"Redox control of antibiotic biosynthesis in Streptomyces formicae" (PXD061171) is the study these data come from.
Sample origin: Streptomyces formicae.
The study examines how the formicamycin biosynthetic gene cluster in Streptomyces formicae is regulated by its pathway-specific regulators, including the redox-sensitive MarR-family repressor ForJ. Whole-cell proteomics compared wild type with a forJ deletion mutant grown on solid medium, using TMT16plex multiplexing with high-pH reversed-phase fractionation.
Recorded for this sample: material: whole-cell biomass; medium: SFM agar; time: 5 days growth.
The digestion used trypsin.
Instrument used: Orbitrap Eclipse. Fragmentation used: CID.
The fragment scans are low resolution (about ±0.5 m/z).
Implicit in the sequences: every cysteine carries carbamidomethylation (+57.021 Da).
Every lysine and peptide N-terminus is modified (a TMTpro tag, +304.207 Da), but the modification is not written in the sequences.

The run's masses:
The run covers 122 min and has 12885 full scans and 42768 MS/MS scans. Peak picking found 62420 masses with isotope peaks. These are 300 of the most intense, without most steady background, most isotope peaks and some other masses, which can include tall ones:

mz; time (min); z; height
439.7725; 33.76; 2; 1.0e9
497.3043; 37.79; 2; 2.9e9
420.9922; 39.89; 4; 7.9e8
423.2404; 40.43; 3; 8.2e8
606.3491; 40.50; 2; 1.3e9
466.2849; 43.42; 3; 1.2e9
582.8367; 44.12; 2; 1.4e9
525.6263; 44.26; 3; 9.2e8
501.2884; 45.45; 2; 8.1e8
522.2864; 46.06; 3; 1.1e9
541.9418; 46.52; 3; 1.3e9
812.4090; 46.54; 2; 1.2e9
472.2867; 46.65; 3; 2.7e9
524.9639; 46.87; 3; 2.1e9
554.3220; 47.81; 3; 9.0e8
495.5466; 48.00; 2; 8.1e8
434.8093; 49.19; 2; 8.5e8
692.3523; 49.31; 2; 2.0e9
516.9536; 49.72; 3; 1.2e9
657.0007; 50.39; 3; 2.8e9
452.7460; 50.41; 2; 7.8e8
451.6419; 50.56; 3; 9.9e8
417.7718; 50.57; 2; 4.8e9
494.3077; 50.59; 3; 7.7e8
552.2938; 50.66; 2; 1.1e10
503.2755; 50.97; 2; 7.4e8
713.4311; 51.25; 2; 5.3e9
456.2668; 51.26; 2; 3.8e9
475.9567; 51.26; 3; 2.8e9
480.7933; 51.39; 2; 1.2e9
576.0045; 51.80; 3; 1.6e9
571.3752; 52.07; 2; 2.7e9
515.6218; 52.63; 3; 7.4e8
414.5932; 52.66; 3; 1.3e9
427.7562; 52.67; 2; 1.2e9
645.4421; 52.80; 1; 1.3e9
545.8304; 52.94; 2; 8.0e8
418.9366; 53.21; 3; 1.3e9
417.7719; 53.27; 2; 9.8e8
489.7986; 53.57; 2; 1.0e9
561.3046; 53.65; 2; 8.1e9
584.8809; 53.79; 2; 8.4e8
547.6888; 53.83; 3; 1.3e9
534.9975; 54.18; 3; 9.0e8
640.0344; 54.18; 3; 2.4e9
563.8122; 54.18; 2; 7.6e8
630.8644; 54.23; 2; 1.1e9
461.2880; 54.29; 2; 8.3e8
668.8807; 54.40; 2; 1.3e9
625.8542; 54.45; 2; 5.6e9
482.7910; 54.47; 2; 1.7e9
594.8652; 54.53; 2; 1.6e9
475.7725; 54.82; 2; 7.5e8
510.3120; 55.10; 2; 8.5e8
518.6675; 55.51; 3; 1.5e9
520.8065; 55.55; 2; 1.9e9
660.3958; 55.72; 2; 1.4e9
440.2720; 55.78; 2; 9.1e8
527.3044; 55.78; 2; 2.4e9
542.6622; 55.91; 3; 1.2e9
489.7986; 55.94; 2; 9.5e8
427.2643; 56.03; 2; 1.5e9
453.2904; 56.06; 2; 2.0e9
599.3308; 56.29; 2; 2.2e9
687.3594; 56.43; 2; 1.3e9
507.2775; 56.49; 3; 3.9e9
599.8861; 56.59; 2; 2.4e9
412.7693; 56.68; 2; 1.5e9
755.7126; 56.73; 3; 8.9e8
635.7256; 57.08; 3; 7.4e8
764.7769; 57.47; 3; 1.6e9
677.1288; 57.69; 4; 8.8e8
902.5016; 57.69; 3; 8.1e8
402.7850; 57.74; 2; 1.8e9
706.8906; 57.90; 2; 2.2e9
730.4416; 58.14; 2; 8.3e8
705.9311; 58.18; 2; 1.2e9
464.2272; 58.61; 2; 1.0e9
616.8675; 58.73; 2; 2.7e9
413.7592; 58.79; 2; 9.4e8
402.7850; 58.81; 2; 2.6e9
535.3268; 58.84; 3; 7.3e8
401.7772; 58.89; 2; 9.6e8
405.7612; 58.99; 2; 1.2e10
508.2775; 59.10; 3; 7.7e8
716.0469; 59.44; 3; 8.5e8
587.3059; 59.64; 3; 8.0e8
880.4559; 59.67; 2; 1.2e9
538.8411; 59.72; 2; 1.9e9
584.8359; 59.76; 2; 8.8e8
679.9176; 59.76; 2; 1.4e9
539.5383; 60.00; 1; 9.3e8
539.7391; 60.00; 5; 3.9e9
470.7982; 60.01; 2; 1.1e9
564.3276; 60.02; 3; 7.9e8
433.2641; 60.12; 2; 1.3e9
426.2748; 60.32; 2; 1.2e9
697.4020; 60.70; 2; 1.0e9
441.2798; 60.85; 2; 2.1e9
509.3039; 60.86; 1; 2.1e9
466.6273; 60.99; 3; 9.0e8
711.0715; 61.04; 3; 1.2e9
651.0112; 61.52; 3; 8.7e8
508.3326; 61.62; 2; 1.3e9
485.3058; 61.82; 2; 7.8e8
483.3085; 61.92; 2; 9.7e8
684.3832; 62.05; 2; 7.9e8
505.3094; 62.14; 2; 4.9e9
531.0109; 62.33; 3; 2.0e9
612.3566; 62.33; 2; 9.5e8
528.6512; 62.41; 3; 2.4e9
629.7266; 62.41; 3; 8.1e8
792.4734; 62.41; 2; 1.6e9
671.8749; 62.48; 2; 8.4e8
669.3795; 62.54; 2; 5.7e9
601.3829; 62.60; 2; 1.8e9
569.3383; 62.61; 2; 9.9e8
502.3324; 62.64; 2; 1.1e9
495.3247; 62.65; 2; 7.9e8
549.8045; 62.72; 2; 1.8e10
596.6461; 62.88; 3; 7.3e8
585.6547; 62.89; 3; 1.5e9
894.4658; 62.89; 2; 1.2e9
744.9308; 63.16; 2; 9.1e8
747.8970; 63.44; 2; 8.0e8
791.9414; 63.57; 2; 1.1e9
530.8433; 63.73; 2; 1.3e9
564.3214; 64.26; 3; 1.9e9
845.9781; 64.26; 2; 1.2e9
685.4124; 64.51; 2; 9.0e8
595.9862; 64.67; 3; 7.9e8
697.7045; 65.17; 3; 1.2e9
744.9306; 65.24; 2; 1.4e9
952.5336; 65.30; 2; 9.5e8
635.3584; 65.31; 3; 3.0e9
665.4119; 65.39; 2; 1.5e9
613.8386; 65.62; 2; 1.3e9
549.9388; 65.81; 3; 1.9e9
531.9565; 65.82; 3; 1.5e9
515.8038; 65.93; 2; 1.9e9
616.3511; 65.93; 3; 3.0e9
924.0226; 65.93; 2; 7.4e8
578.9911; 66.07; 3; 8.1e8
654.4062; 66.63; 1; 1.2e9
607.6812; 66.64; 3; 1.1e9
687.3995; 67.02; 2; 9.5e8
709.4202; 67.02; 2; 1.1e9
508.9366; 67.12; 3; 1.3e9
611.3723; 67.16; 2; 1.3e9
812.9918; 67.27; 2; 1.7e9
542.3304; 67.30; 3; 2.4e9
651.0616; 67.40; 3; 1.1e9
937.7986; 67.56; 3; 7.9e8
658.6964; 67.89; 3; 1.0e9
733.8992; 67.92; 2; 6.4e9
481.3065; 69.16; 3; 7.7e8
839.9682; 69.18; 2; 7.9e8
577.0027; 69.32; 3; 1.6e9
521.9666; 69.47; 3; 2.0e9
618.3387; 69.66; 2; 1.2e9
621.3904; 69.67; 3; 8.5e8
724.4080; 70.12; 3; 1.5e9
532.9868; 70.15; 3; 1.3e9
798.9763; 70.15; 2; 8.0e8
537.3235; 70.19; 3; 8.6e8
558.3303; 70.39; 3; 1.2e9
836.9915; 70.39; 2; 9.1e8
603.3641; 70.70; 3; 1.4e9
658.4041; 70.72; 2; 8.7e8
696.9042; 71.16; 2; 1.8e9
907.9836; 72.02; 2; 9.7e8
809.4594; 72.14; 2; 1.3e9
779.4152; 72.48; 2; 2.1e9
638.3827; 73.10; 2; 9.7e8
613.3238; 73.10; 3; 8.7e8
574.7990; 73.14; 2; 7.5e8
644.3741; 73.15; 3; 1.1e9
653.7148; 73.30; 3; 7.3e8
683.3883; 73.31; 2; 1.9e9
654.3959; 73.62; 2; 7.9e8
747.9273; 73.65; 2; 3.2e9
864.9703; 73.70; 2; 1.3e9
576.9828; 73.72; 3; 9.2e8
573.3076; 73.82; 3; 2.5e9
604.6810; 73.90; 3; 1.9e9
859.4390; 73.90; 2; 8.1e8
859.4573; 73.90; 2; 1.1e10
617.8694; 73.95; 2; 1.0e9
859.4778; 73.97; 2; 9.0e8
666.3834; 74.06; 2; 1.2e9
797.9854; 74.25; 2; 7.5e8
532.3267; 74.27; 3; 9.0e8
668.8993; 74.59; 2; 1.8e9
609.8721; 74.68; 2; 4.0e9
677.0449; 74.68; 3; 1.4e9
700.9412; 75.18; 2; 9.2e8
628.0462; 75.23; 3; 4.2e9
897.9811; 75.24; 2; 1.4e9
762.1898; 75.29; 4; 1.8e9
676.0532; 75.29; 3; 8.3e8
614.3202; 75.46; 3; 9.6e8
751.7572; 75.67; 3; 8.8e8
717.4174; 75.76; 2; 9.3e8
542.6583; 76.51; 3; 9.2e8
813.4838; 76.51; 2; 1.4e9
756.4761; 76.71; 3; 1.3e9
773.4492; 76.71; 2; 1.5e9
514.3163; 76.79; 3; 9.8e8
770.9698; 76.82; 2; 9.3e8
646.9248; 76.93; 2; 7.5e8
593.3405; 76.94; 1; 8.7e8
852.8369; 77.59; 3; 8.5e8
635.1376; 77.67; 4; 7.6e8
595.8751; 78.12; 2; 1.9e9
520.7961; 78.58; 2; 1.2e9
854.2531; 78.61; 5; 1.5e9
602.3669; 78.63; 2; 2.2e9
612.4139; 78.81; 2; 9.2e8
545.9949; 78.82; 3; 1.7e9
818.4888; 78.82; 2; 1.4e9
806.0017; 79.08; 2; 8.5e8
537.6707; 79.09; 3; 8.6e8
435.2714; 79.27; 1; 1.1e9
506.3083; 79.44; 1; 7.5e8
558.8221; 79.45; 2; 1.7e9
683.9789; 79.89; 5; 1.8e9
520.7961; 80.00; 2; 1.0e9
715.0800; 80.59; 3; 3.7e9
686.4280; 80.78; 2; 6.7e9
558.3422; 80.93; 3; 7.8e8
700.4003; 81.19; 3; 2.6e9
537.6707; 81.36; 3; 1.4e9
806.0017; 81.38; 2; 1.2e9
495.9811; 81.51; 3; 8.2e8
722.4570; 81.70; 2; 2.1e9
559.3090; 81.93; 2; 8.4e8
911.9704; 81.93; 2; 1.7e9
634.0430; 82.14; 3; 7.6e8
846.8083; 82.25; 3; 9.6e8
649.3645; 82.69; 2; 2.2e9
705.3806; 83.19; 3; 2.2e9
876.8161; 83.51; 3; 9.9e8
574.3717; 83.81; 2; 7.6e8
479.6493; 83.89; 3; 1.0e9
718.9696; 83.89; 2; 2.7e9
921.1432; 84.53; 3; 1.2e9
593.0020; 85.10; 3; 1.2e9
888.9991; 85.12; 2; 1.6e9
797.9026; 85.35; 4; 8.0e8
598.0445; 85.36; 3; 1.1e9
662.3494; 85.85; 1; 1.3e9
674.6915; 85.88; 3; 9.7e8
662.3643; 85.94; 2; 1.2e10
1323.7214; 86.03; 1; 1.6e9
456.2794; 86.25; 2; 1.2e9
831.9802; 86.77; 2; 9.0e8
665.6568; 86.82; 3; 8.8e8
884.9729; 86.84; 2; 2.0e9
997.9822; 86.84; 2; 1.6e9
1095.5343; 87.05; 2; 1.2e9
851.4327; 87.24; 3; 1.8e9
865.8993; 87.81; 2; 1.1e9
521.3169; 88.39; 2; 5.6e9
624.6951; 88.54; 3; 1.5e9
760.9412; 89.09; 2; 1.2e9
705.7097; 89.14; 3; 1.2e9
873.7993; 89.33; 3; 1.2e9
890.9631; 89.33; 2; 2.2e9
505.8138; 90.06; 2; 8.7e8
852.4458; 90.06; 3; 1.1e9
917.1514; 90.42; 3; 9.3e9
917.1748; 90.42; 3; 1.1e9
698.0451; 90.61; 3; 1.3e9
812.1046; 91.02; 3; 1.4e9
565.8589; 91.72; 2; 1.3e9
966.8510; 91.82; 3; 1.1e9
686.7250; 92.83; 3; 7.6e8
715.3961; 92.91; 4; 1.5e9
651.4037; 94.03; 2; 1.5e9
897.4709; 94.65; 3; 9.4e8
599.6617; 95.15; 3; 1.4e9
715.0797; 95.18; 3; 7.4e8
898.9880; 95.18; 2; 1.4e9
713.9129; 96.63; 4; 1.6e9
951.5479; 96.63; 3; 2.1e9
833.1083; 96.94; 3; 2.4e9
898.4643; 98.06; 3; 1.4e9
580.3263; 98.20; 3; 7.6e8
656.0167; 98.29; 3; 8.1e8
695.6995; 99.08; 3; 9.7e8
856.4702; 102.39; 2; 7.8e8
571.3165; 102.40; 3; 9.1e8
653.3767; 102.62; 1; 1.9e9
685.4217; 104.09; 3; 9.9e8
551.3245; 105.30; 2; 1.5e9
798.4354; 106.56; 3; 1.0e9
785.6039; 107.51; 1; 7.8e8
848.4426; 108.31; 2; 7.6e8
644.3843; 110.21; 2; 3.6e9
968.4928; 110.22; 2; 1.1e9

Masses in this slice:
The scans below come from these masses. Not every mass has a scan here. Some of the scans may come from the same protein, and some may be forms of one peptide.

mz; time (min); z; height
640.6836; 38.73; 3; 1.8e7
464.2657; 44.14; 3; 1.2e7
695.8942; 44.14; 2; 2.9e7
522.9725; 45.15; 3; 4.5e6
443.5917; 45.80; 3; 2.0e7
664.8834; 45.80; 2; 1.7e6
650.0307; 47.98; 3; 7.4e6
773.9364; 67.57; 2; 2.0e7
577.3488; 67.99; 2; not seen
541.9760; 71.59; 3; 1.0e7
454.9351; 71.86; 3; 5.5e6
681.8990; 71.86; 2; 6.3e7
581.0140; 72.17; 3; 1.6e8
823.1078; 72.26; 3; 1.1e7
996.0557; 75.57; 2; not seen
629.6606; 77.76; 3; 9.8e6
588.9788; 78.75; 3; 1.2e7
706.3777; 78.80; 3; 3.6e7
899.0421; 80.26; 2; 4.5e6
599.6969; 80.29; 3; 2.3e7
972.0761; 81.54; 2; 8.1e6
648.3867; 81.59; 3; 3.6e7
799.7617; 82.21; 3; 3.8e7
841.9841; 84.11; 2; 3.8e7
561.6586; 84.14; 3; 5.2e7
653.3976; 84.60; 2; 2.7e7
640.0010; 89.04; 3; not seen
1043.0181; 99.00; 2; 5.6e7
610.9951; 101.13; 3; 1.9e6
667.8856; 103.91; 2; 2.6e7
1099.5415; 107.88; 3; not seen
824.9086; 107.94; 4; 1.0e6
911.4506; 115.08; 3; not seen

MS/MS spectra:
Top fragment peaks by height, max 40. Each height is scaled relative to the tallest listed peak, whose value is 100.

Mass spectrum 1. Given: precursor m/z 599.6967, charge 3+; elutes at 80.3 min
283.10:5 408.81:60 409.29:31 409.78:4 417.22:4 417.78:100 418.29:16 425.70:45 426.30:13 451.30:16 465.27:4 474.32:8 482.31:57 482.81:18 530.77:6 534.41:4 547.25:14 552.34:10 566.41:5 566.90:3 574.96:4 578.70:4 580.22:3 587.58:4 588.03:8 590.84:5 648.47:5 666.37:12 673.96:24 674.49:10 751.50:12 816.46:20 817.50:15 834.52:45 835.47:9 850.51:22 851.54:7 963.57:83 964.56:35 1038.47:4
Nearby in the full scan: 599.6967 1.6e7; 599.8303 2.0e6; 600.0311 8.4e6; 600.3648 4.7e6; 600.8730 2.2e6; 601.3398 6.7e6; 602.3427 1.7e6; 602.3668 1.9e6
Ions assigned:
| m/z | ion |
|---|---|
| 451.30 | y1 +K |
| 552.34 | y2 +T |
| 666.37 | y3 +N |
| 834.52 | y5 +PA |
| 417.78 | y5 2+ |
| 474.32 | y6 2+ +L |
| 751.50 | b4 |
| 850.51 | b5 +V |
| 425.70 | b5 2+ |
| 963.57 | b6 +L |
| 482.31 | b6 2+ |
| 530.77 | b7 2+ +P |
| 566.41 | b8 2+ +A |
| 648.47 | y3-H2O |
| 816.46 | y5-H2O |
| 408.81 | y5-H2O 2+ |
| 465.27 | y6-H2O 2+ |
| 835.47 | y5 isotope |
| 851.54 | b5 isotope |
| 964.56 | b6 isotope |
Candidate: FVAEVLPANTK, probability 0.99
Source protein: Acyl-CoA synthetase (NDP forming) (KY5_5978, A0A291QHK5)

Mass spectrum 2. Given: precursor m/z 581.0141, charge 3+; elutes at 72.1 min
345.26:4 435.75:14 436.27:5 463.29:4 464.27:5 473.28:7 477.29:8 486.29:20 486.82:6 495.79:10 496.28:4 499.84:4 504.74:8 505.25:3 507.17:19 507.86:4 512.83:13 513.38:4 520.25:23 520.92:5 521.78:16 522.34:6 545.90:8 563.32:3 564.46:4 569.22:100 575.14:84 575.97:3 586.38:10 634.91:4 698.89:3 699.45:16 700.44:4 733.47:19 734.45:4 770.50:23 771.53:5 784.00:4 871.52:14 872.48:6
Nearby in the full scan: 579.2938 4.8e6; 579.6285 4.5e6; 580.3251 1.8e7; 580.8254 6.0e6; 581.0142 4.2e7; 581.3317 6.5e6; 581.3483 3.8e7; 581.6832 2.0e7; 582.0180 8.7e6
Ions assigned:
| m/z | ion |
|---|---|
| 345.26 | y3 +GLR |
| 473.28 | y4 +Q |
| 586.38 | y5 +I |
| 699.45 | y6 +L |
| 770.50 | y7 +A |
| 871.52 | y8 +T |
| 504.74 | y9 2+ +H |
| 733.47 | b4 |
| 435.75 | b5 2+ +H |
| 486.29 | b6 2+ +T |
| 521.78 | b7 2+ +A |
| 634.91 | b9 2+ +LI |
| 698.89 | b10 2+ +Q |
| 784.00 | b12 2+ +GL |
| 495.79 | y9-H2O 2+ |
| 512.83 | b7-H2O 2+ |
| 569.22 | b8-H2O 2+ or y5-NH3 |
| 575.14 | prec-H2O 3+ |
| 700.44 | y6 isotope |
| 734.45 | b4 isotope |
| 771.53 | y7 isotope |
| 872.48 | y8 isotope |
Candidate: ITVDHTALIQGLR, probability 0.99
Source protein: NYN domain-containing protein (KY5_2040c, A0A291Q689)

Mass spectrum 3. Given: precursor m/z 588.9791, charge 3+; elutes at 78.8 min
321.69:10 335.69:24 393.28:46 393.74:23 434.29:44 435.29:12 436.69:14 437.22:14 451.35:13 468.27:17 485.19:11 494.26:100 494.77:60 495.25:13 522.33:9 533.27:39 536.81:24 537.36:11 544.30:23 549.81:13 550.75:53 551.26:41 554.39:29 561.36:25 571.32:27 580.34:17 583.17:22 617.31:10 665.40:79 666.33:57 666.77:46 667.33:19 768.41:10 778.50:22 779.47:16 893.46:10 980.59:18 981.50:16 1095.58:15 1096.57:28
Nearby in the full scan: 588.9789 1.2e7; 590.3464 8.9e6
Ions assigned:
| m/z | ion |
|---|---|
| 665.40 | y5 |
| 778.50 | y6 +L |
| 893.46 | y7 +D |
| 980.59 | y8 +S |
| 1095.58 | y9 +D |
| 666.77 | y11 2+ +VH |
| 434.29 | b1 +E |
| 533.27 | b2 +V |
| 335.69 | b3 2+ +H |
| 393.28 | b4 2+ +D |
| 436.69 | b5 2+ +S |
| 494.26 | b6 2+ +D |
| 550.75 | b7 2+ +L |
| 451.35 | y3-H2O |
| 583.17 | prec-H2O 3+ |
| 435.29 | b1 isotope |
Candidate: EVHDSDLPVFFR, probability 0.99
Source protein: Acetyltransferase (KY5_1792, A0A291Q4V0)

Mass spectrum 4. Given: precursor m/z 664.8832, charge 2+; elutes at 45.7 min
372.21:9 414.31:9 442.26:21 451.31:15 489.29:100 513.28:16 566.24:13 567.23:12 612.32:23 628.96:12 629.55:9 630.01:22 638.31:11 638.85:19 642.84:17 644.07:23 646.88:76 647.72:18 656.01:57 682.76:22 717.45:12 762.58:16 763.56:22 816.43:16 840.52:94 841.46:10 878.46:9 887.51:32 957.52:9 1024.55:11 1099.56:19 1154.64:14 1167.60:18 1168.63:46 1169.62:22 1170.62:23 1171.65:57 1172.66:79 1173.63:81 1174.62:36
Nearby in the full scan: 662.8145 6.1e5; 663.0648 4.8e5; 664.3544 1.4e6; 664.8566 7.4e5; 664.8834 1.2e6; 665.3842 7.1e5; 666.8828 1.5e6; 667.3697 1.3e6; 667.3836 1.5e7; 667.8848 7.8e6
Ions assigned:
| m/z | ion |
|---|---|
| 489.29 | y4 |
| 717.45 | y6 +LD |
| 816.43 | y7 +V |
| 887.51 | y8 +A |
| 442.26 | b1 +H |
| 513.28 | b2 +A |
| 612.32 | b3 +V |
| 840.52 | b5 +LD |
| 1154.64 | b8 +TNV |
| 414.31 | a1 |
| 656.01 | prec-H2O 2+ |
| 841.46 | b5 isotope |
Candidate: HAVLDTNVR, probability 0.99
Source protein: Adenine DNA glycosylase (KY5_4504c, A0A291QD25)

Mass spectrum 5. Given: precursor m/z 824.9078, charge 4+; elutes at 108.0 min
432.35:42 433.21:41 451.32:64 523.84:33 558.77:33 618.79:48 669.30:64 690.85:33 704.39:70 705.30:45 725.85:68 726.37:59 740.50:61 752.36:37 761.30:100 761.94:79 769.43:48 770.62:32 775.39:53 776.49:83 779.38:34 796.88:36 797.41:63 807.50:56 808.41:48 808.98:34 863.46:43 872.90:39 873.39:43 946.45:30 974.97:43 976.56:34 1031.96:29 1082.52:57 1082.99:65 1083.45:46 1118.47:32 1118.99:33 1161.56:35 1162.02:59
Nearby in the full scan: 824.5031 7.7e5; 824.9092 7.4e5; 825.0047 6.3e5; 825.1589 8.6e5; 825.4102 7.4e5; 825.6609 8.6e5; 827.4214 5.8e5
Ions assigned:
| m/z | ion |
|---|---|
| 704.39 | y6 |
| 775.39 | y7 +A |
| 863.46 | b5 |
| 976.56 | b6 +L |
| 1031.96 | y19 2+ or b16-H2O 2+ |
Candidate: TIDNDLSATDYTFGFDTAVGIATEAIDR, probability 0.60
Source protein: Pyrophosphate--fructose 6-phosphate 1-phosphotransferase (pfp, A0A291Q5P3), if the peptide is right

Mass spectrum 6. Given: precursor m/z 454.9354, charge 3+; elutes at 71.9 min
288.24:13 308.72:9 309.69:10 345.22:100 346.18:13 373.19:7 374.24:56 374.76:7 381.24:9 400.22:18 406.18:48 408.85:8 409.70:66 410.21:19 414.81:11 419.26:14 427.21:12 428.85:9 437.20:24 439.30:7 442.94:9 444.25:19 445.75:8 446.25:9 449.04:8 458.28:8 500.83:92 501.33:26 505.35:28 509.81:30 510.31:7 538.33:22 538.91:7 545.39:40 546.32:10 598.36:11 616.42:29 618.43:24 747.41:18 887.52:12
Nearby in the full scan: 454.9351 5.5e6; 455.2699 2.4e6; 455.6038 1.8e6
Ions assigned:
| m/z | ion |
|---|---|
| 288.24 | y2 +LR |
| 345.22 | y3 +G |
| 458.28 | y4 +I |
| 545.39 | y5 +S |
| 616.42 | y6 +A |
| 308.72 | y6 2+ |
| 373.19 | y7 2+ +E |
| 505.35 | b2 +AE |
| 618.43 | b3 +L |
| 747.41 | b4 +E |
| 374.24 | b4 2+ |
| 409.70 | b5 2+ +A |
| 509.81 | b7 2+ +SI |
| 538.33 | b8 2+ +G |
| 598.36 | y6-H2O |
| 887.52 | b6-H2O |
| 444.25 | b6-H2O 2+ |
| 500.83 | b7-H2O 2+ |
| 449.04 | prec-H2O 3+ |
| 546.32 | y5 isotope |
Candidate: AELEASIGLR, probability 0.99
Source protein: Uncharacterized protein (KY5_5504, A0A291QFY4)

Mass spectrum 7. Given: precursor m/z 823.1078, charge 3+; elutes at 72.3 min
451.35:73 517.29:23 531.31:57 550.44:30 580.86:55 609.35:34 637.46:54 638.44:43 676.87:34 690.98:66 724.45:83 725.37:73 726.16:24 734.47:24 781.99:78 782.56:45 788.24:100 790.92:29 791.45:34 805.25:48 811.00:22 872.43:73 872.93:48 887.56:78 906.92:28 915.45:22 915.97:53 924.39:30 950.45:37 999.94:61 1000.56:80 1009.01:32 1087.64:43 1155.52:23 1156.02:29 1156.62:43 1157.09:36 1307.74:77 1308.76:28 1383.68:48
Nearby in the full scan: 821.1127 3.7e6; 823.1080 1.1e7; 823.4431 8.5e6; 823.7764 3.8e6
Ions assigned:
| m/z | ion |
|---|---|
| 451.35 | y1 +K |
| 550.44 | y2 +V |
| 637.46 | y3 +S |
| 724.45 | y4 +S |
| 887.56 | y5 +Y |
| 1000.56 | y6 +L |
| 1087.64 | y7 +S |
| 1307.74 | y9 +GY |
| 915.45 | y14 2+ |
| 924.39 | b6 |
| 531.31 | b7 2+ +H |
| 580.86 | b8 2+ +V |
| 609.35 | b9 2+ +G |
| 690.98 | b10 2+ +Y |
| 734.47 | b11 2+ +S |
| 790.92 | b12 2+ +L |
| 872.43 | b13 2+ +Y |
| 1009.01 | b16 2+ or y16 2+ |
| 1308.76 | y9 isotope |
Candidate: FADGQTHVGYSLYSSVK, probability 0.99
Source protein: Peptidase S8/S53 domain-containing protein (KY5_5080, A0A291QEW0)

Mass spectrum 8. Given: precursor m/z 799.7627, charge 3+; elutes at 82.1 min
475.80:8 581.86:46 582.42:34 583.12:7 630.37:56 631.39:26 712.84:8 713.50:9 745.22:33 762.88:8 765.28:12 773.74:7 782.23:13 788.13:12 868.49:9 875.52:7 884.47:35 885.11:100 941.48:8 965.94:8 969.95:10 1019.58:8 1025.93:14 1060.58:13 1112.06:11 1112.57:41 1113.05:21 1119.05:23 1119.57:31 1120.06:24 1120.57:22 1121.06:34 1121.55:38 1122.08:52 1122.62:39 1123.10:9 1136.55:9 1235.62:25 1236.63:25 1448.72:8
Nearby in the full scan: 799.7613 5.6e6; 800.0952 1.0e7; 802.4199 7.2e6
Ions assigned:
| m/z | ion |
|---|---|
| 630.37 | y6 |
| 745.22 | y7 +D |
| 1136.55 | y10 +YVE |
| 1235.62 | y11 +V |
| 965.94 | y18 2+ |
| 475.80 | b6 2+ |
| 581.86 | b8 2+ +PD |
| 712.84 | b10 2+ +VY |
| 762.88 | b11 2+ +V |
| 884.47 | b13 2+ +ED |
| 941.48 | b14 2+ +L |
| 969.95 | b15 2+ +G |
| 1112.57 | b18 2+ +VAD |
| 875.52 | b13-H2O 2+ |
Candidate: YGLGVRPDVYVEDLGVADR, probability 0.99
Source protein: ABC transporter ATP-binding protein (KY5_5019, A0A291QEU7)

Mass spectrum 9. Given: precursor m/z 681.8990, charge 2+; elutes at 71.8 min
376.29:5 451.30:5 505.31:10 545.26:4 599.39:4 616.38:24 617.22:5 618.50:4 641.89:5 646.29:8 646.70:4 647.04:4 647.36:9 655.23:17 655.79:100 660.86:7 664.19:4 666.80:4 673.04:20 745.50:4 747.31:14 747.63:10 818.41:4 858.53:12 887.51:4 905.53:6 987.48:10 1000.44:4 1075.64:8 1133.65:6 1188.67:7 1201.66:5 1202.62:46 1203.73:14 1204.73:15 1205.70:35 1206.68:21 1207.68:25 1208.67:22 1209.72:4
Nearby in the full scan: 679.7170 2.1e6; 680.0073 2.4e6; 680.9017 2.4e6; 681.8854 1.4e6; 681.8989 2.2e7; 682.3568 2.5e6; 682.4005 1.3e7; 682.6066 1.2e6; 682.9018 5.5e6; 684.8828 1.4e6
The same neutral mass as scan 6, at another charge and at about the same time. Shared peaks include that scan's b2, b3, b4, y5 and y6.
Ions assigned:
| m/z | ion |
|---|---|
| 545.26 | y5 |
| 616.38 | y6 +A |
| 745.50 | y7 +E |
| 858.53 | y8 +L |
| 987.48 | y9 +E |
| 376.29 | b1 +A |
| 505.31 | b2 +E |
| 618.50 | b3 +L |
| 747.31 | b4 +E |
| 818.41 | b5 +A |
| 905.53 | b6 +S |
| 1075.64 | b8 +IG |
| 1188.67 | b9 +L |
| 599.39 | y6-NH3 |
| 887.51 | b6-H2O |
| 1000.44 | b7-H2O |
| 673.04 | prec-H2O 2+ |
| 617.22 | y6 isotope |
Candidate: AELEASIGLR, probability 0.99
Source protein: Uncharacterized protein (KY5_5504, A0A291QFY4)

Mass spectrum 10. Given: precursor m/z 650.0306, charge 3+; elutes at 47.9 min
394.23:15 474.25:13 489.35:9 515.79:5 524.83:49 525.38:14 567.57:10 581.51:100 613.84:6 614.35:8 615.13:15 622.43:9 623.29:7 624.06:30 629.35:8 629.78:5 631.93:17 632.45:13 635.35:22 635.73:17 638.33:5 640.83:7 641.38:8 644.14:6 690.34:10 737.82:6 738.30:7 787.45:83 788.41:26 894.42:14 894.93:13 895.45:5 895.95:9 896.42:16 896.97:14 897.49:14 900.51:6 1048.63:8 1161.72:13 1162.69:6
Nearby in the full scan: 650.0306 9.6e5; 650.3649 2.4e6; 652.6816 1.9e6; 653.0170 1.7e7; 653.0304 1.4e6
Ions assigned:
| m/z | ion |
|---|---|
| 474.25 | y4 |
| 690.34 | y6 +SE |
| 787.45 | y7 +P |
| 394.23 | y7 2+ |
| 900.51 | y8 +I |
| 615.13 | y12 2+ |
| 489.35 | b7 2+ |
| 1048.63 | b8 +A |
| 524.83 | b8 2+ |
| 1161.72 | b9 +I |
| 581.51 | b9 2+ |
| 629.78 | b10 2+ +P |
| 738.30 | b12 2+ +SE |
| 515.79 | b8-H2O 2+ |
| 644.14 | prec-H2O 3+ |
| 1162.69 | b9 isotope |
Candidate: RGTTVGTAIPSETTPR, probability 0.90
Source protein: ABC transporter ATP-binding protein (KY5_5019, A0A291QEU7)

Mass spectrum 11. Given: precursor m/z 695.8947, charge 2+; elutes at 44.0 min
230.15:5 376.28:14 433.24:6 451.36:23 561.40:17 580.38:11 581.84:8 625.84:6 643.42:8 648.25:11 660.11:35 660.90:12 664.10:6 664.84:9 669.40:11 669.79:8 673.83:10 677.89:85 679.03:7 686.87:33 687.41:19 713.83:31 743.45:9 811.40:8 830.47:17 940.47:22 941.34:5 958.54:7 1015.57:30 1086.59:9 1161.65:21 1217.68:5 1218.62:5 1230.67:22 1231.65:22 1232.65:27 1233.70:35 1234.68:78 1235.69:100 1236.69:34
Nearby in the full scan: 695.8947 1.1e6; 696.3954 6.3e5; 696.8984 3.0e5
Ions assigned:
| m/z | ion |
|---|---|
| 451.36 | y1 +K |
| 580.38 | y2 +E |
| 743.45 | y3 +Y |
| 830.47 | y4 +S |
| 958.54 | y5 +Q |
| 1015.57 | y6 +G |
| 376.28 | b1 +A |
| 561.40 | b3 +GQ |
| 648.25 | b4 +S |
| 811.40 | b5 +Y |
| 940.47 | b6 +E |
| 686.87 | prec-H2O 2+ |
| 941.34 | b6 isotope |
Candidate: AGQSYEK, probability 0.99
Source protein: Peptidase S8/S53 domain-containing protein (KY5_5080, A0A291QEW0)

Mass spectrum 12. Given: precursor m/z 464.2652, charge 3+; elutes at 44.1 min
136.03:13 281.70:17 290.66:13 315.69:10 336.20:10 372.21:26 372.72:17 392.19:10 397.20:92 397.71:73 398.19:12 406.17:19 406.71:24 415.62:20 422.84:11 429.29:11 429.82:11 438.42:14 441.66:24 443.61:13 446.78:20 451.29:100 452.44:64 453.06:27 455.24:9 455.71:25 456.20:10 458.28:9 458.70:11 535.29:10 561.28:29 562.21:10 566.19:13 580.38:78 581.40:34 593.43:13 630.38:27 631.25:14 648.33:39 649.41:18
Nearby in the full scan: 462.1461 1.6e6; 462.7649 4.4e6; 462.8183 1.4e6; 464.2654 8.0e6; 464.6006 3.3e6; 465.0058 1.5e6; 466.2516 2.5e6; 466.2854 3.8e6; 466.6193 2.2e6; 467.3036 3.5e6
The same neutral mass as scan 11, at another charge and at about the same time. Shared peaks include scan 11's b3, b4, y1 and y2.
Ions assigned:
| m/z | ion |
|---|---|
| 451.29 | y1 +K |
| 580.38 | y2 +E |
| 415.62 | y4 2+ +SY |
| 561.28 | b3 +AGQ |
| 648.33 | b4 +S |
| 406.17 | b5 2+ +Y |
| 397.20 | b5-H2O 2+ |
| 136.03 | Imm-Y |
| 562.21 | b3 isotope |
| 581.40 | y2 isotope |
| 649.41 | b4 isotope |
Candidate: AGQSYEK, probability 0.95
Source protein: Peptidase S8/S53 domain-containing protein (KY5_5080, A0A291QEW0)

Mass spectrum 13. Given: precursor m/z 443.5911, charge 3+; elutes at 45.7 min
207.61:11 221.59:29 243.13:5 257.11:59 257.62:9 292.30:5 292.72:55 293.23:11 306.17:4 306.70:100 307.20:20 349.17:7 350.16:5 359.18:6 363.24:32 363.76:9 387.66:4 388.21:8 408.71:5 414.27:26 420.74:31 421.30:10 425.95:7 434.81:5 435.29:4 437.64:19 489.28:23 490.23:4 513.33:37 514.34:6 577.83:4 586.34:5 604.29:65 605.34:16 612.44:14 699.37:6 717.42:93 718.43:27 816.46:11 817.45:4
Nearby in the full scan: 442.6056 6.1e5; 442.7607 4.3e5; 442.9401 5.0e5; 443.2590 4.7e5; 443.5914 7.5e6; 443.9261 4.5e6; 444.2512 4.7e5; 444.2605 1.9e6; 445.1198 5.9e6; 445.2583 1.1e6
The same neutral mass as scan 4, at another charge and at about the same time. Recurring here: that scan's b2, b3, y4, y6 and y7.
Ions assigned:
| m/z | ion |
|---|---|
| 388.21 | y3 +NVR |
| 489.28 | y4 +T |
| 604.29 | y5 +D |
| 717.42 | y6 +L |
| 359.18 | y6 2+ |
| 816.46 | y7 +V |
| 408.71 | y7 2+ |
| 221.59 | b1 2+ +H |
| 513.33 | b2 +A |
| 257.62 | b2 2+ |
| 612.44 | b3 +V |
| 306.70 | b3 2+ |
| 363.24 | b4 2+ +L |
| 420.74 | b5 2+ +D |
| 577.83 | b8 2+ +TNV |
| 586.34 | y5-H2O |
| 699.37 | y6-H2O |
| 435.29 | y8-H2O 2+ |
| 414.27 | a1 |
| 437.64 | prec-H2O 3+ |
| 490.23 | y4 isotope |
| 514.34 | b2 isotope |
| 605.34 | y5 isotope |
| 718.43 | y6 isotope |
| 817.45 | y7 isotope |
Candidate: HAVLDTNVR, probability 0.99
Source protein: Adenine DNA glycosylase (KY5_4504c, A0A291QD25)

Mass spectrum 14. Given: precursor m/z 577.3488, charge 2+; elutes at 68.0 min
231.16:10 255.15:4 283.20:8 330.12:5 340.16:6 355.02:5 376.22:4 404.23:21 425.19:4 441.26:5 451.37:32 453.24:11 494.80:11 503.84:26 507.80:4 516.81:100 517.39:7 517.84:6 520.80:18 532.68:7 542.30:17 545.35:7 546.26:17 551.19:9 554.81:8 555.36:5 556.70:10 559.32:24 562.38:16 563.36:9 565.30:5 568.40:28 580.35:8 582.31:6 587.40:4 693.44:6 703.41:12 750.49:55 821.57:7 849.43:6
Ions assigned: nothing assigned
Candidate: not identified

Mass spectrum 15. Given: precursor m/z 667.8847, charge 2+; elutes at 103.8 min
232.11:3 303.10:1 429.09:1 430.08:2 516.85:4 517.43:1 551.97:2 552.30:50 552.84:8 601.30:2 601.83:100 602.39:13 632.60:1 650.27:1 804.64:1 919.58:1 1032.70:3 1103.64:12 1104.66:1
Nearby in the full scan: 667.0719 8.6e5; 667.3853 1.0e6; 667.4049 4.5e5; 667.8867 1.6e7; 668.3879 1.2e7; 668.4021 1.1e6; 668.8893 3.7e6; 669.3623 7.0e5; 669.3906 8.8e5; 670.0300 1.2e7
Ions assigned:
| m/z | ion |
|---|---|
| 232.11 | y2 +VN |
| 303.10 | y3 +A |
| 919.58 | b5 |
| 1032.70 | b6 +L |
| 1103.64 | b7 +A |
| 1104.66 | b7 isotope |
Candidate: SWLLDLAVN, probability 0.90
Source protein: 6-phosphogluconate dehydrogenase, decarboxylating (KY5_4064, A0A291QBT1)

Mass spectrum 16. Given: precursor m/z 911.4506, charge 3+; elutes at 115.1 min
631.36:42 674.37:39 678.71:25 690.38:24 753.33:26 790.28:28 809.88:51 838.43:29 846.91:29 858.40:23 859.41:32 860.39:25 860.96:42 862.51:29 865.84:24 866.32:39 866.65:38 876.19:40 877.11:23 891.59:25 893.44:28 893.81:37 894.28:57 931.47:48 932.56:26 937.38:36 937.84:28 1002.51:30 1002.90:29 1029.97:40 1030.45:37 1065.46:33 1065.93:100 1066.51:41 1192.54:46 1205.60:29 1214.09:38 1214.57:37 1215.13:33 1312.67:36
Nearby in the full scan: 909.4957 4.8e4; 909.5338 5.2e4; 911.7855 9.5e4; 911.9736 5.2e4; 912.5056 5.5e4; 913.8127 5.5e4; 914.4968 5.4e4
Ions assigned:
| m/z | ion |
|---|---|
| 674.37 | y6 |
| 931.47 | y9 +ADA |
| 1002.51 | y10 +A |
| 866.32 | b12 2+ |
| 937.38 | b14 2+ +AA |
| 1029.97 | b16 2+ +DA |
| 1065.93 | b17 2+ +A |
| 858.40 | y16-H2O 2+ |
| 1214.09 | b20-H2O 2+ |
| 753.33 | a4 |
| 932.56 | y9 isotope |
Candidate: FAEEFATSWDELAADAAESVLR, probability 0.60
Source protein: Thioesterase in siderophore biosynthesis gene cluster (KY5_0491c, A0A291Q1B1), if the peptide is right

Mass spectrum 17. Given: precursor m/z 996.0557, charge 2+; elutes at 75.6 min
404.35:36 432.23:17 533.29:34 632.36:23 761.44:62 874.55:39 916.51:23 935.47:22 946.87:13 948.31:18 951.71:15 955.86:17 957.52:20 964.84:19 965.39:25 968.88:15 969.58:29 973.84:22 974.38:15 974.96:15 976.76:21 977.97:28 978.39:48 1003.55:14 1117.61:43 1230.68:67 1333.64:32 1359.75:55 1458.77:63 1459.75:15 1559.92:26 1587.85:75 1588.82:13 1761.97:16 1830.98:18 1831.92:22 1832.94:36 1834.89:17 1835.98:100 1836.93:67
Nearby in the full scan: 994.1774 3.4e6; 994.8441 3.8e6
Ions assigned:
| m/z | ion |
|---|---|
| 432.23 | y4 |
| 916.51 | y9 |
| 1003.55 | y10 +S |
| 1117.61 | y11 +N |
| 1230.68 | y12 +L |
| 1359.75 | y13 +E |
| 1458.77 | y14 +V |
| 1587.85 | y15 +E |
| 404.35 | b1 +V |
| 533.29 | b2 +E |
| 632.36 | b3 +V |
| 761.44 | b4 +E |
| 874.55 | b5 +L |
| 1559.92 | b12 |
| 1459.75 | y14 isotope |
| 1588.82 | y15 isotope |
Candidate: VEVELNSGSQVLGTVR, probability 0.99
Source protein: Putative transporter (KY5_3934, A0A291QBE8)

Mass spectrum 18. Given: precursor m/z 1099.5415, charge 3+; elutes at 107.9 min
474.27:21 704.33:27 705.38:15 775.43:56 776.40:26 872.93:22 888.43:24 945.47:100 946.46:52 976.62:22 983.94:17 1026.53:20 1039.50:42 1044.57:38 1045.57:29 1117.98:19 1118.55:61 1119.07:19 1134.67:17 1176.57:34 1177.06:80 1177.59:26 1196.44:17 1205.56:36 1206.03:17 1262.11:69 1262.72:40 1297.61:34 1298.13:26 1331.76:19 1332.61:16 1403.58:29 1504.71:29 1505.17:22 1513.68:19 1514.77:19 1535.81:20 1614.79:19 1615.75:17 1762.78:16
Ions assigned:
| m/z | ion |
|---|---|
| 474.27 | y4 |
| 704.33 | y6 +TE |
| 775.43 | y7 +A |
| 888.43 | y8 +I |
| 945.47 | y9 +G |
| 1044.57 | y10 +V |
| 1331.76 | y13 +DTA |
| 1535.81 | y15 +GF |
| 976.62 | b6 |
| 1134.67 | b8 +SA |
| 1513.68 | b11 +TDY |
| 1614.79 | b12 +T |
| 983.94 | b15 2+ +FGF |
| 1177.06 | b19 2+ |
| 1205.56 | b20 2+ +G |
| 1262.11 | b21 2+ +I |
| 1297.61 | b22 2+ +A |
| 1504.71 | b26 2+ |
| 1026.53 | y10-H2O |
| 1117.98 | b18-H2O 2+ or y21 2+ |
| 705.38 | y6 isotope |
| 776.40 | y7 isotope |
| 946.46 | y9 isotope |
| 1514.77 | b11 isotope |
| 1615.75 | b12 isotope |
Candidate: TIDNDLSATDYTFGFDTAVGIATEAIDR, probability 0.90
Source protein: Pyrophosphate--fructose 6-phosphate 1-phosphotransferase (pfp, A0A291Q5P3)

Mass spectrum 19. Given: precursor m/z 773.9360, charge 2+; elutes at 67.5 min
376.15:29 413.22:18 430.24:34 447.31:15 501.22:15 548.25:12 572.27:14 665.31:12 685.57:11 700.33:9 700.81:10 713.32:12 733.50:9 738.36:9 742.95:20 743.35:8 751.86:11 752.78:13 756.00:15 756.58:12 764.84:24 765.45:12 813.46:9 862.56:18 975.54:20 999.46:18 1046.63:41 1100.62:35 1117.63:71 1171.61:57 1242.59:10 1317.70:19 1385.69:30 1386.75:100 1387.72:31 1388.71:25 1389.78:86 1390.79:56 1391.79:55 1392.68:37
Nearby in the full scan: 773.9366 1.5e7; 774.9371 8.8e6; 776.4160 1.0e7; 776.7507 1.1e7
Ions assigned:
| m/z | ion |
|---|---|
| 430.24 | y4 |
| 501.22 | y5 +A |
| 572.27 | y6 +A |
| 685.57 | y7 +L |
| 813.46 | y8 +Q |
| 999.46 | y9 +W |
| 1100.62 | y10 +T |
| 1171.61 | y11 +A |
| 376.15 | b1 +A |
| 447.31 | b2 +A |
| 548.25 | b3 +T |
| 862.56 | b5 +WQ |
| 975.54 | b6 +L |
| 1046.63 | b7 +A |
| 1117.63 | b8 +A |
| 413.22 | y4-NH3 |
| 764.84 | prec-H2O 2+ |
Candidate: AATWQLAAPGTR, probability 0.99
Source protein: L-fuco-beta-pyranose dehydrogenase (KY5_1503, A0A291Q473)

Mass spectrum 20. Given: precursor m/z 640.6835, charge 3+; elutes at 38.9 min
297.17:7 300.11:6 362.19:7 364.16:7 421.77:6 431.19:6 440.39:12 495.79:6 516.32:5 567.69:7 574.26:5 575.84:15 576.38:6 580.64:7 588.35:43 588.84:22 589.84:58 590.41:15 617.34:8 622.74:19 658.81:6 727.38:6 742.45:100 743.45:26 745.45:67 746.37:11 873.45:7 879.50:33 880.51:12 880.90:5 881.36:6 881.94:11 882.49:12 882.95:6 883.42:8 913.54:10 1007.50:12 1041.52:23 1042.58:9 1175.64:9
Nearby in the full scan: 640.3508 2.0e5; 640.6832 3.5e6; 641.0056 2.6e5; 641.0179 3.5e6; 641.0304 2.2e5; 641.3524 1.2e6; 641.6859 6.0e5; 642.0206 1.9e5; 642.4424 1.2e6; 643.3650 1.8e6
Ions assigned:
| m/z | ion |
|---|---|
| 574.26 | y5 |
| 742.45 | y7 +PA |
| 879.50 | y8 +H |
| 440.39 | y8 2+ |
| 1007.50 | y9 +Q |
| 1175.64 | y11 +PA |
| 588.35 | y11 2+ |
| 362.19 | b1 +G |
| 516.32 | b3 +PG |
| 617.34 | b4 +T |
| 745.45 | b5 +Q |
| 421.77 | b6 2+ +P |
| 913.54 | b7 +A |
| 1041.52 | b8 +Q |
| 589.84 | b9 2+ +H |
| 873.45 | b15 2+ |
| 727.38 | b5-H2O |
| 743.45 | y7 isotope |
| 746.37 | b5 isotope |
| 880.51 | y8 isotope |
| 1042.58 | b8 isotope |
Candidate: GPGTQPAQHPANATLR, probability 0.99
Source protein: NYN domain-containing protein (KY5_2040c, A0A291Q689)

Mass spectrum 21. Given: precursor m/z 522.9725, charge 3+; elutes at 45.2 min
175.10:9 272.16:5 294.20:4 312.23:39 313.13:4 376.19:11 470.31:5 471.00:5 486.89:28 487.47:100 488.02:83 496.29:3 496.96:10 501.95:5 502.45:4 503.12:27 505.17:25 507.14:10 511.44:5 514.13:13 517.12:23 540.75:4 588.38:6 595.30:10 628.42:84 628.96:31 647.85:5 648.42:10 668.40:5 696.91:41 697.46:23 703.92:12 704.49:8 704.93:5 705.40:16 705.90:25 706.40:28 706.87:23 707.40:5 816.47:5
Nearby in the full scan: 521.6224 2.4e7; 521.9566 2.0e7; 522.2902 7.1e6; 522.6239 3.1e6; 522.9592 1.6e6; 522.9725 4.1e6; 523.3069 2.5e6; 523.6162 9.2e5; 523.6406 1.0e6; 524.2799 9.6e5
Ions assigned:
| m/z | ion |
|---|---|
| 175.10 | y1 +R |
| 312.23 | y2 +H |
| 595.30 | y5 +PGE |
| 588.38 | b3 +AIV |
| 816.47 | b5 +VE |
| 486.89 | b6 2+ +R |
| 628.42 | b9 2+ +PGE |
| 696.91 | b10 2+ +H |
| 376.19 | b1 or y6 2+ |
| 517.12 | prec-H2O 3+ |
Candidate: AIVVERPGEHR, probability 0.99
Source protein: 2-deoxy-scyllo-inosamine dehydrogenase (KY5_6806c, A0A291QK23)

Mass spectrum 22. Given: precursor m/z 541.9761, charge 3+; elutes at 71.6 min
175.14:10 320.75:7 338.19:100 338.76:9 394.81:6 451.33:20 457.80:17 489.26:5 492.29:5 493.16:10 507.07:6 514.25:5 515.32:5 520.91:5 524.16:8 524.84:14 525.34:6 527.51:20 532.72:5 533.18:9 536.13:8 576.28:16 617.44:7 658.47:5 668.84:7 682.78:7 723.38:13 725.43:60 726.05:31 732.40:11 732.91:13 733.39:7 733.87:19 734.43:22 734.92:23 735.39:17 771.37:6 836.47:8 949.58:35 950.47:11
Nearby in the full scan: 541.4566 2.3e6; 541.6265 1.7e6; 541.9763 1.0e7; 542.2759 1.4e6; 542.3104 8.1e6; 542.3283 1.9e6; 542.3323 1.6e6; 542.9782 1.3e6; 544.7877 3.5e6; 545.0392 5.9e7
Ions assigned:
| m/z | ion |
|---|---|
| 175.14 | y1 +R |
| 576.28 | y6 |
| 723.38 | y7 +F |
| 836.47 | y8 +L |
| 949.58 | y9 +I |
| 533.18 | y10 2+ +D |
| 338.19 | b3 2+ +RVD |
| 394.81 | b4 2+ +I |
| 451.33 | b5 2+ +L |
| 524.84 | b6 2+ +F |
| 617.44 | b9 2+ +GGA |
| 725.43 | b11 2+ +TD |
| 658.47 | b3-NH3 |
| 536.13 | prec-H2O 3+ |
| 950.47 | y9 isotope |
Candidate: RVDILFGGATDR, probability 0.99
Source protein: Chromosome initiation inhibitor (KY5_7308c, A0A291QLD7)

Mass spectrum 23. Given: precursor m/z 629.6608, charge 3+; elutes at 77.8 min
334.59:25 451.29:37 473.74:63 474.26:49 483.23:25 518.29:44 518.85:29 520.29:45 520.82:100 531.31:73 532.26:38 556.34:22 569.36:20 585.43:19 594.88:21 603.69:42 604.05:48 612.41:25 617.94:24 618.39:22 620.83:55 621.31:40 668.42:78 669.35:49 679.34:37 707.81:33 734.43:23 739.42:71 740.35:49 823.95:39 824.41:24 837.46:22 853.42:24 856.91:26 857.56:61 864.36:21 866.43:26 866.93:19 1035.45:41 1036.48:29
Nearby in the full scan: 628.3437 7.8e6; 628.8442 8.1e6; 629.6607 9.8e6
Ions assigned:
| m/z | ion |
|---|---|
| 474.26 | y4 |
| 531.31 | y5 +G |
| 668.42 | y6 +H |
| 739.42 | y7 +A |
| 1035.45 | b6 |
| 679.34 | b9 2+ +IAH |
| 707.81 | b10 2+ +G |
| 856.91 | b13 2+ +LAD |
| 520.29 | a2 |
| 734.43 | b3 or y13 2+ |
| 1036.48 | b6 isotope |
Candidate: DQWTEAIAHGLADR, probability 0.99
Source protein: Hydrolase (KY5_5388, A0A291QFW5)

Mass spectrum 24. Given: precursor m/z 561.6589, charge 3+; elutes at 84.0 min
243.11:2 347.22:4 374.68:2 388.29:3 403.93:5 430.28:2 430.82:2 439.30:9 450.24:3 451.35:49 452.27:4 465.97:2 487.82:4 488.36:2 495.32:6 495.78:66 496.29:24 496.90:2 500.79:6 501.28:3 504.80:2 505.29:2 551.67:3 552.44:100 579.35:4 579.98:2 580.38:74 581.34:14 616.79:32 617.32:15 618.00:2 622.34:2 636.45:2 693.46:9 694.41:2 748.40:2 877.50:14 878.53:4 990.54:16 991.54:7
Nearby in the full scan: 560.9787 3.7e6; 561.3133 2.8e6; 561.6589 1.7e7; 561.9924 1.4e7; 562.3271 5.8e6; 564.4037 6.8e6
Ions assigned:
| m/z | ion |
|---|---|
| 451.35 | y1 +K |
| 580.38 | y2 +E |
| 693.46 | y3 +L |
| 347.22 | y3 2+ |
| 403.93 | y4 2+ +L |
| 505.29 | b2 +AE |
| 748.40 | b4 +GW |
| 877.50 | b5 +E |
| 439.30 | b5 2+ |
| 990.54 | b6 +L |
| 495.78 | b6 2+ |
| 552.44 | b7 2+ +L |
| 616.79 | b8 2+ +E |
| 452.27 | y1 isotope |
| 581.34 | y2 isotope |
| 694.41 | y3 isotope |
| 878.53 | b5 isotope |
| 991.54 | b6 isotope |
Candidate: AEGWELLEK, probability 0.99
Source protein: 6-phosphogluconate dehydrogenase, decarboxylating (KY5_4064, A0A291QBT1)

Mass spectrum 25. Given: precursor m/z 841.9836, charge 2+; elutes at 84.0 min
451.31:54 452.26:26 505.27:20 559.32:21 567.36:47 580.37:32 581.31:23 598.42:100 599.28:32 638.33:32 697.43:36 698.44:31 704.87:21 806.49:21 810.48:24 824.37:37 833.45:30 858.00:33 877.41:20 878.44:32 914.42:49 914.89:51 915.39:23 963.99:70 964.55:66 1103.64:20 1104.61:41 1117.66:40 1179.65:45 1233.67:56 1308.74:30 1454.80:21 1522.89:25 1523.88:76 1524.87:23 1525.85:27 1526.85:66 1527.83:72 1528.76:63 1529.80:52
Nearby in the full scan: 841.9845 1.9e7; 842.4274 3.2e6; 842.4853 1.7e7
Same neutral mass as scan 24, in a different charge state and at about the same time. The peaks in common include scan 24's b2, b5, y1 and y2.
Ions assigned:
| m/z | ion |
|---|---|
| 451.31 | y1 +K |
| 580.37 | y2 +E |
| 806.49 | y4 +LL |
| 505.27 | b2 +AE |
| 877.41 | b5 +GWE |
| 1103.64 | b7 +LL |
Candidate: AEGWELLEK, probability 0.50
Source protein: 6-phosphogluconate dehydrogenase, decarboxylating (KY5_4064, A0A291QBT1), if the peptide is right

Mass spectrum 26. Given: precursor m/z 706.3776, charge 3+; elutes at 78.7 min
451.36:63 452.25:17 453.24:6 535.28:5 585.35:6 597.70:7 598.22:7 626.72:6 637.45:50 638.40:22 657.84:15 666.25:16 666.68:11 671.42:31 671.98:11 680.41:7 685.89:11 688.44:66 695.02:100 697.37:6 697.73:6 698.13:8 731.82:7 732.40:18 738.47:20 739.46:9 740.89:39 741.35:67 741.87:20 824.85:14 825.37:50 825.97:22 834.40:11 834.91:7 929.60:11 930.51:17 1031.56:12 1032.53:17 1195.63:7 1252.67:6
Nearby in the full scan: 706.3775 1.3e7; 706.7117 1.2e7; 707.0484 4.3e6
Ions assigned:
| m/z | ion |
|---|---|
| 451.36 | y1 +K |
| 637.45 | y2 +W |
| 738.47 | y3 +T |
| 1031.56 | b6 |
| 597.70 | b7 2+ +Y |
| 741.35 | b10 2+ +GQT |
| 834.40 | b11 2+ +W |
| 731.82 | b10-H2O 2+ |
| 824.85 | b11-H2O 2+ |
| 452.25 | y1 isotope |
| 739.46 | y3 isotope |
Candidate: VYVSYDYGQTWK, probability 0.90
Source protein: Peptidase S8/S53 domain-containing protein (KY5_5080, A0A291QEW0)

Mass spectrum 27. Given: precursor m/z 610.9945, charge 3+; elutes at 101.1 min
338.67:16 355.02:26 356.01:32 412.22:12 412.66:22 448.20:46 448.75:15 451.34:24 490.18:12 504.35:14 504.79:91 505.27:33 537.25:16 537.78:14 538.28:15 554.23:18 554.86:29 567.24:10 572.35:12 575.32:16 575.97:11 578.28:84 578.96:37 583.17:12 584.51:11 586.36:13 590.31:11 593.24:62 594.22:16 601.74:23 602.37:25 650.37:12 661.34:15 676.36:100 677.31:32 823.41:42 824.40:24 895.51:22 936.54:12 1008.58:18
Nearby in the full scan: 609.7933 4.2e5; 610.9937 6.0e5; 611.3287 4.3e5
Ions assigned:
| m/z | ion |
|---|---|
| 676.36 | y6 |
| 338.67 | y6 2+ |
| 823.41 | y7 +F |
| 412.22 | y7 2+ |
| 936.54 | y8 +L |
| 504.35 | y9 2+ +A |
| 661.34 | b3 +NEI |
| 895.51 | b5 +YA |
| 448.20 | b5 2+ |
| 1008.58 | b6 +L |
| 505.27 | b6 2+ |
| 578.28 | b7 2+ +F |
| 677.31 | y6 isotope |
Candidate: NEIYALFPAFADR, probability 0.99
Source protein: DUF3830 domain-containing protein (KY5_2971c, A0A291Q8F8)

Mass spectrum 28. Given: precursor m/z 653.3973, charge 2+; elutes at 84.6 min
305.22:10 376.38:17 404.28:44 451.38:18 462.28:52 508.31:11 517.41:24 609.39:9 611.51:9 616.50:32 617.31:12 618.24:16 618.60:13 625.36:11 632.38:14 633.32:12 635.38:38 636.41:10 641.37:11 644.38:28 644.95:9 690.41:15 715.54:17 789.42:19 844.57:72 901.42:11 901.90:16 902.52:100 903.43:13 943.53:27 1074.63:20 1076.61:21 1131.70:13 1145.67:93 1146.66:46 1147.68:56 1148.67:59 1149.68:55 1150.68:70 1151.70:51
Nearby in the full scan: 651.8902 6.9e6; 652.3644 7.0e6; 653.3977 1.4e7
Ions assigned:
| m/z | ion |
|---|---|
| 462.28 | y4 |
| 690.41 | y6 +VE |
| 789.42 | y7 +V |
| 902.52 | y8 +L |
| 404.28 | b1 +V |
| 517.41 | b2 +L |
| 616.50 | b3 +V |
| 715.54 | b4 +V |
| 844.57 | b5 +E |
| 943.53 | b6 +V |
| 1074.63 | b7 +M |
| 1131.70 | b8 +G |
| 376.38 | a1 |
| 644.38 | prec-H2O 2+ |
| 617.31 | b3 isotope |
| 903.43 | y8 isotope |
Candidate: VLVVEVMGR, probability 0.99
Source protein: Pyrophosphate--fructose 6-phosphate 1-phosphotransferase (pfp, A0A291Q5P3)

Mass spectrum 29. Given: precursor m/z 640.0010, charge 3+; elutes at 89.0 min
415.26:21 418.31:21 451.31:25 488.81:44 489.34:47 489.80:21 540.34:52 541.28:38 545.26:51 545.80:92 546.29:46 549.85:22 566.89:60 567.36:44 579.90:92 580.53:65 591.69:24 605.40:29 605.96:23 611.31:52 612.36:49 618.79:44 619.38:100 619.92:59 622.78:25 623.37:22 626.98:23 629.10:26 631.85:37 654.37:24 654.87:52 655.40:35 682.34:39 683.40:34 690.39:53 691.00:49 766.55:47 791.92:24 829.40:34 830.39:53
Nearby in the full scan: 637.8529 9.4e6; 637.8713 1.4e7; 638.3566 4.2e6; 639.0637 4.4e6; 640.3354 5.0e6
Ions assigned:
| m/z | ion |
|---|---|
| 540.34 | y4 |
| 611.31 | y5 +A |
| 682.34 | y6 +A |
| 829.40 | y7 +F |
| 415.26 | y7 2+ |
| 622.78 | y11 2+ |
| 418.31 | b1 +I |
| 488.81 | b7 2+ |
| 545.80 | b8 2+ +L |
| 618.79 | b9 2+ +F |
| 654.37 | b10 2+ +A |
Candidate: IGEATAELFAADSYR, probability 0.90
Source protein: Methionine synthase (KY5_1460c, A0A291Q4M2)

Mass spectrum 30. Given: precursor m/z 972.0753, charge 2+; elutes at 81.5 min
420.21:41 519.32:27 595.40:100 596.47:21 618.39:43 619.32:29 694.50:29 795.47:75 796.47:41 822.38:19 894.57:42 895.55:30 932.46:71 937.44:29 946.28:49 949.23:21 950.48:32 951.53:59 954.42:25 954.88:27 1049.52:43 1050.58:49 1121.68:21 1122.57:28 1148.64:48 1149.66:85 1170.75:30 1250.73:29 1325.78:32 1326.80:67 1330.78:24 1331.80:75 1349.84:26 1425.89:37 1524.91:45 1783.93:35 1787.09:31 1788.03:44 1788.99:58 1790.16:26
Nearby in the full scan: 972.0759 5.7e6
Ions assigned:
| m/z | ion |
|---|---|
| 595.40 | y3 +GSK |
| 694.50 | y4 +V |
| 795.47 | y5 +T |
| 894.57 | y6 +V |
| 1121.68 | y8 +QV |
| 1325.78 | y10 +GF |
| 420.21 | b1 +D |
| 519.32 | b2 +V |
| 618.39 | b3 +V |
| 822.38 | b5 +GF |
| 950.48 | b6 +Q |
| 1049.52 | b7 +V |
| 1148.64 | b8 +V |
| 1250.73 | y9-H2O |
| 932.46 | b6-H2O |
| 1330.78 | b10-H2O |
| 596.47 | y3 isotope |
| 796.47 | y5 isotope |
| 895.55 | y6 isotope |
Candidate: DVVGFQVVTVGSK, probability 0.99
Source protein: Methionine synthase (KY5_1460c, A0A291Q4M2)

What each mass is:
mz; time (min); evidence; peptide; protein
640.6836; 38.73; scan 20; GPGTQPAQHPANATLR; NYN domain-containing protein (A0A291Q689)
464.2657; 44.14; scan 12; AGQSYEK; Peptidase S8/S53 domain-containing protein (A0A291QEW0)
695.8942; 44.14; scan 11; AGQSYEK; Peptidase S8/S53 domain-containing protein (A0A291QEW0)
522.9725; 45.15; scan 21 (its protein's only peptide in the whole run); AIVVERPGEHR; 2-deoxy-scyllo-inosamine dehydrogenase (A0A291QK23) (rests on one peptide)
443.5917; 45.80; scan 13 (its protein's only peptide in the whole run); HAVLDTNVR; Adenine DNA glycosylase (A0A291QD25) (rests on one peptide)
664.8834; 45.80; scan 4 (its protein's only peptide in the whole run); HAVLDTNVR; Adenine DNA glycosylase (A0A291QD25) (rests on one peptide)
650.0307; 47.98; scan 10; RGTTVGTAIPSETTPR; ABC transporter ATP-binding protein (A0A291QEU7)
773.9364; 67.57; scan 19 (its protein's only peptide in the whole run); AATWQLAAPGTR; L-fuco-beta-pyranose dehydrogenase (A0A291Q473) (rests on one peptide)
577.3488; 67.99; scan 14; unknown; -
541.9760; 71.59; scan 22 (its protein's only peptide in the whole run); RVDILFGGATDR; Chromosome initiation inhibitor (A0A291QLD7) (rests on one peptide)
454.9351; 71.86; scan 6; AELEASIGLR; Uncharacterized protein (A0A291QFY4)
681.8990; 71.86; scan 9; AELEASIGLR; Uncharacterized protein (A0A291QFY4)
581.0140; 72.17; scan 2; ITVDHTALIQGLR; NYN domain-containing protein (A0A291Q689)
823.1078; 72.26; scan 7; FADGQTHVGYSLYSSVK; Peptidase S8/S53 domain-containing protein (A0A291QEW0)
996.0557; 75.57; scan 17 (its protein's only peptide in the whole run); VEVELNSGSQVLGTVR; Putative transporter (A0A291QBE8) (rests on one peptide)
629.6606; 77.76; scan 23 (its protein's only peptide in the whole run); DQWTEAIAHGLADR; Hydrolase (A0A291QFW5) (rests on one peptide)
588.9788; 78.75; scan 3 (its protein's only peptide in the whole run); EVHDSDLPVFFR; Acetyltransferase (A0A291Q4V0) (rests on one peptide)
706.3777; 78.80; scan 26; VYVSYDYGQTWK; Peptidase S8/S53 domain-containing protein (A0A291QEW0)
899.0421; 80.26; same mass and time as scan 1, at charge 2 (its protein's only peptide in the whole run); FVAEVLPANTK; Acyl-CoA synthetase (NDP forming) (A0A291QHK5) (rests on one peptide)
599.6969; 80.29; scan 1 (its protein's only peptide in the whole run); FVAEVLPANTK; Acyl-CoA synthetase (NDP forming) (A0A291QHK5) (rests on one peptide)
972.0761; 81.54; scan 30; DVVGFQVVTVGSK; Methionine synthase (A0A291Q4M2)
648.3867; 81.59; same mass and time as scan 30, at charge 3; DVVGFQVVTVGSK; Methionine synthase (A0A291Q4M2)
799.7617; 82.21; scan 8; YGLGVRPDVYVEDLGVADR; ABC transporter ATP-binding protein (A0A291QEU7)
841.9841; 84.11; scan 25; AEGWELLEK (uncertain); 6-phosphogluconate dehydrogenase, decarboxylating (A0A291QBT1), if the peptide is right
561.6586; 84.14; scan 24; AEGWELLEK; 6-phosphogluconate dehydrogenase, decarboxylating (A0A291QBT1)
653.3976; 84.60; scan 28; VLVVEVMGR; pfp
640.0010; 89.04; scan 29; IGEATAELFAADSYR; Methionine synthase (A0A291Q4M2)
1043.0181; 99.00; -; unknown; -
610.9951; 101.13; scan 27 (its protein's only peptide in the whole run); NEIYALFPAFADR; DUF3830 domain-containing protein (A0A291Q8F8) (rests on one peptide)
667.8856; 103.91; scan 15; SWLLDLAVN; 6-phosphogluconate dehydrogenase, decarboxylating (A0A291QBT1)
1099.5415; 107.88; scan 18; TIDNDLSATDYTFGFDTAVGIATEAIDR; pfp
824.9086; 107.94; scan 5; TIDNDLSATDYTFGFDTAVGIATEAIDR (uncertain); pfp, if the peptide is right
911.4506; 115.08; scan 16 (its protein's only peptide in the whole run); FAEEFATSWDELAADAAESVLR (uncertain); Thioesterase in siderophore biosynthesis gene cluster (A0A291Q1B1), if the peptide is right (rests on one peptide)

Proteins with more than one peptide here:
- Scans 2 and 20: 2 peptides of NYN domain-containing protein (KY5_2040c, A0A291Q689). These scans cover residues 30-42 and 256-271 of its 410 residues.
- Scans 7, 11, 12 and 26: 3 peptides of Peptidase S8/S53 domain-containing protein (KY5_5080, A0A291QEW0). These scans cover residues 896-902, 933-949 and 1059-1070 of its 1115 residues.
- Scans 8 and 10: 2 peptides of ABC transporter ATP-binding protein (KY5_5019, A0A291QEU7). These scans cover residues 108-126 and 195-210 of its 507 residues.
- Scans 15 and 24: 2 peptides of 6-phosphogluconate dehydrogenase, decarboxylating (KY5_4064, A0A291QBT1). These scans cover residues 179-187 and 209-217 of its 291 residues. Scan 25 may belong here too.
- Scans 18 and 28: 2 peptides of Pyrophosphate--fructose 6-phosphate 1-phosphotransferase (pfp, A0A291Q5P3). These scans cover residues 126-153 and 164-172 of its 342 residues. Scan 5 may belong here too.
- Scans 29 and 30: 2 peptides of Methionine synthase (KY5_1460c, A0A291Q4M2). These scans cover residues 1052-1079 of its 1187 residues.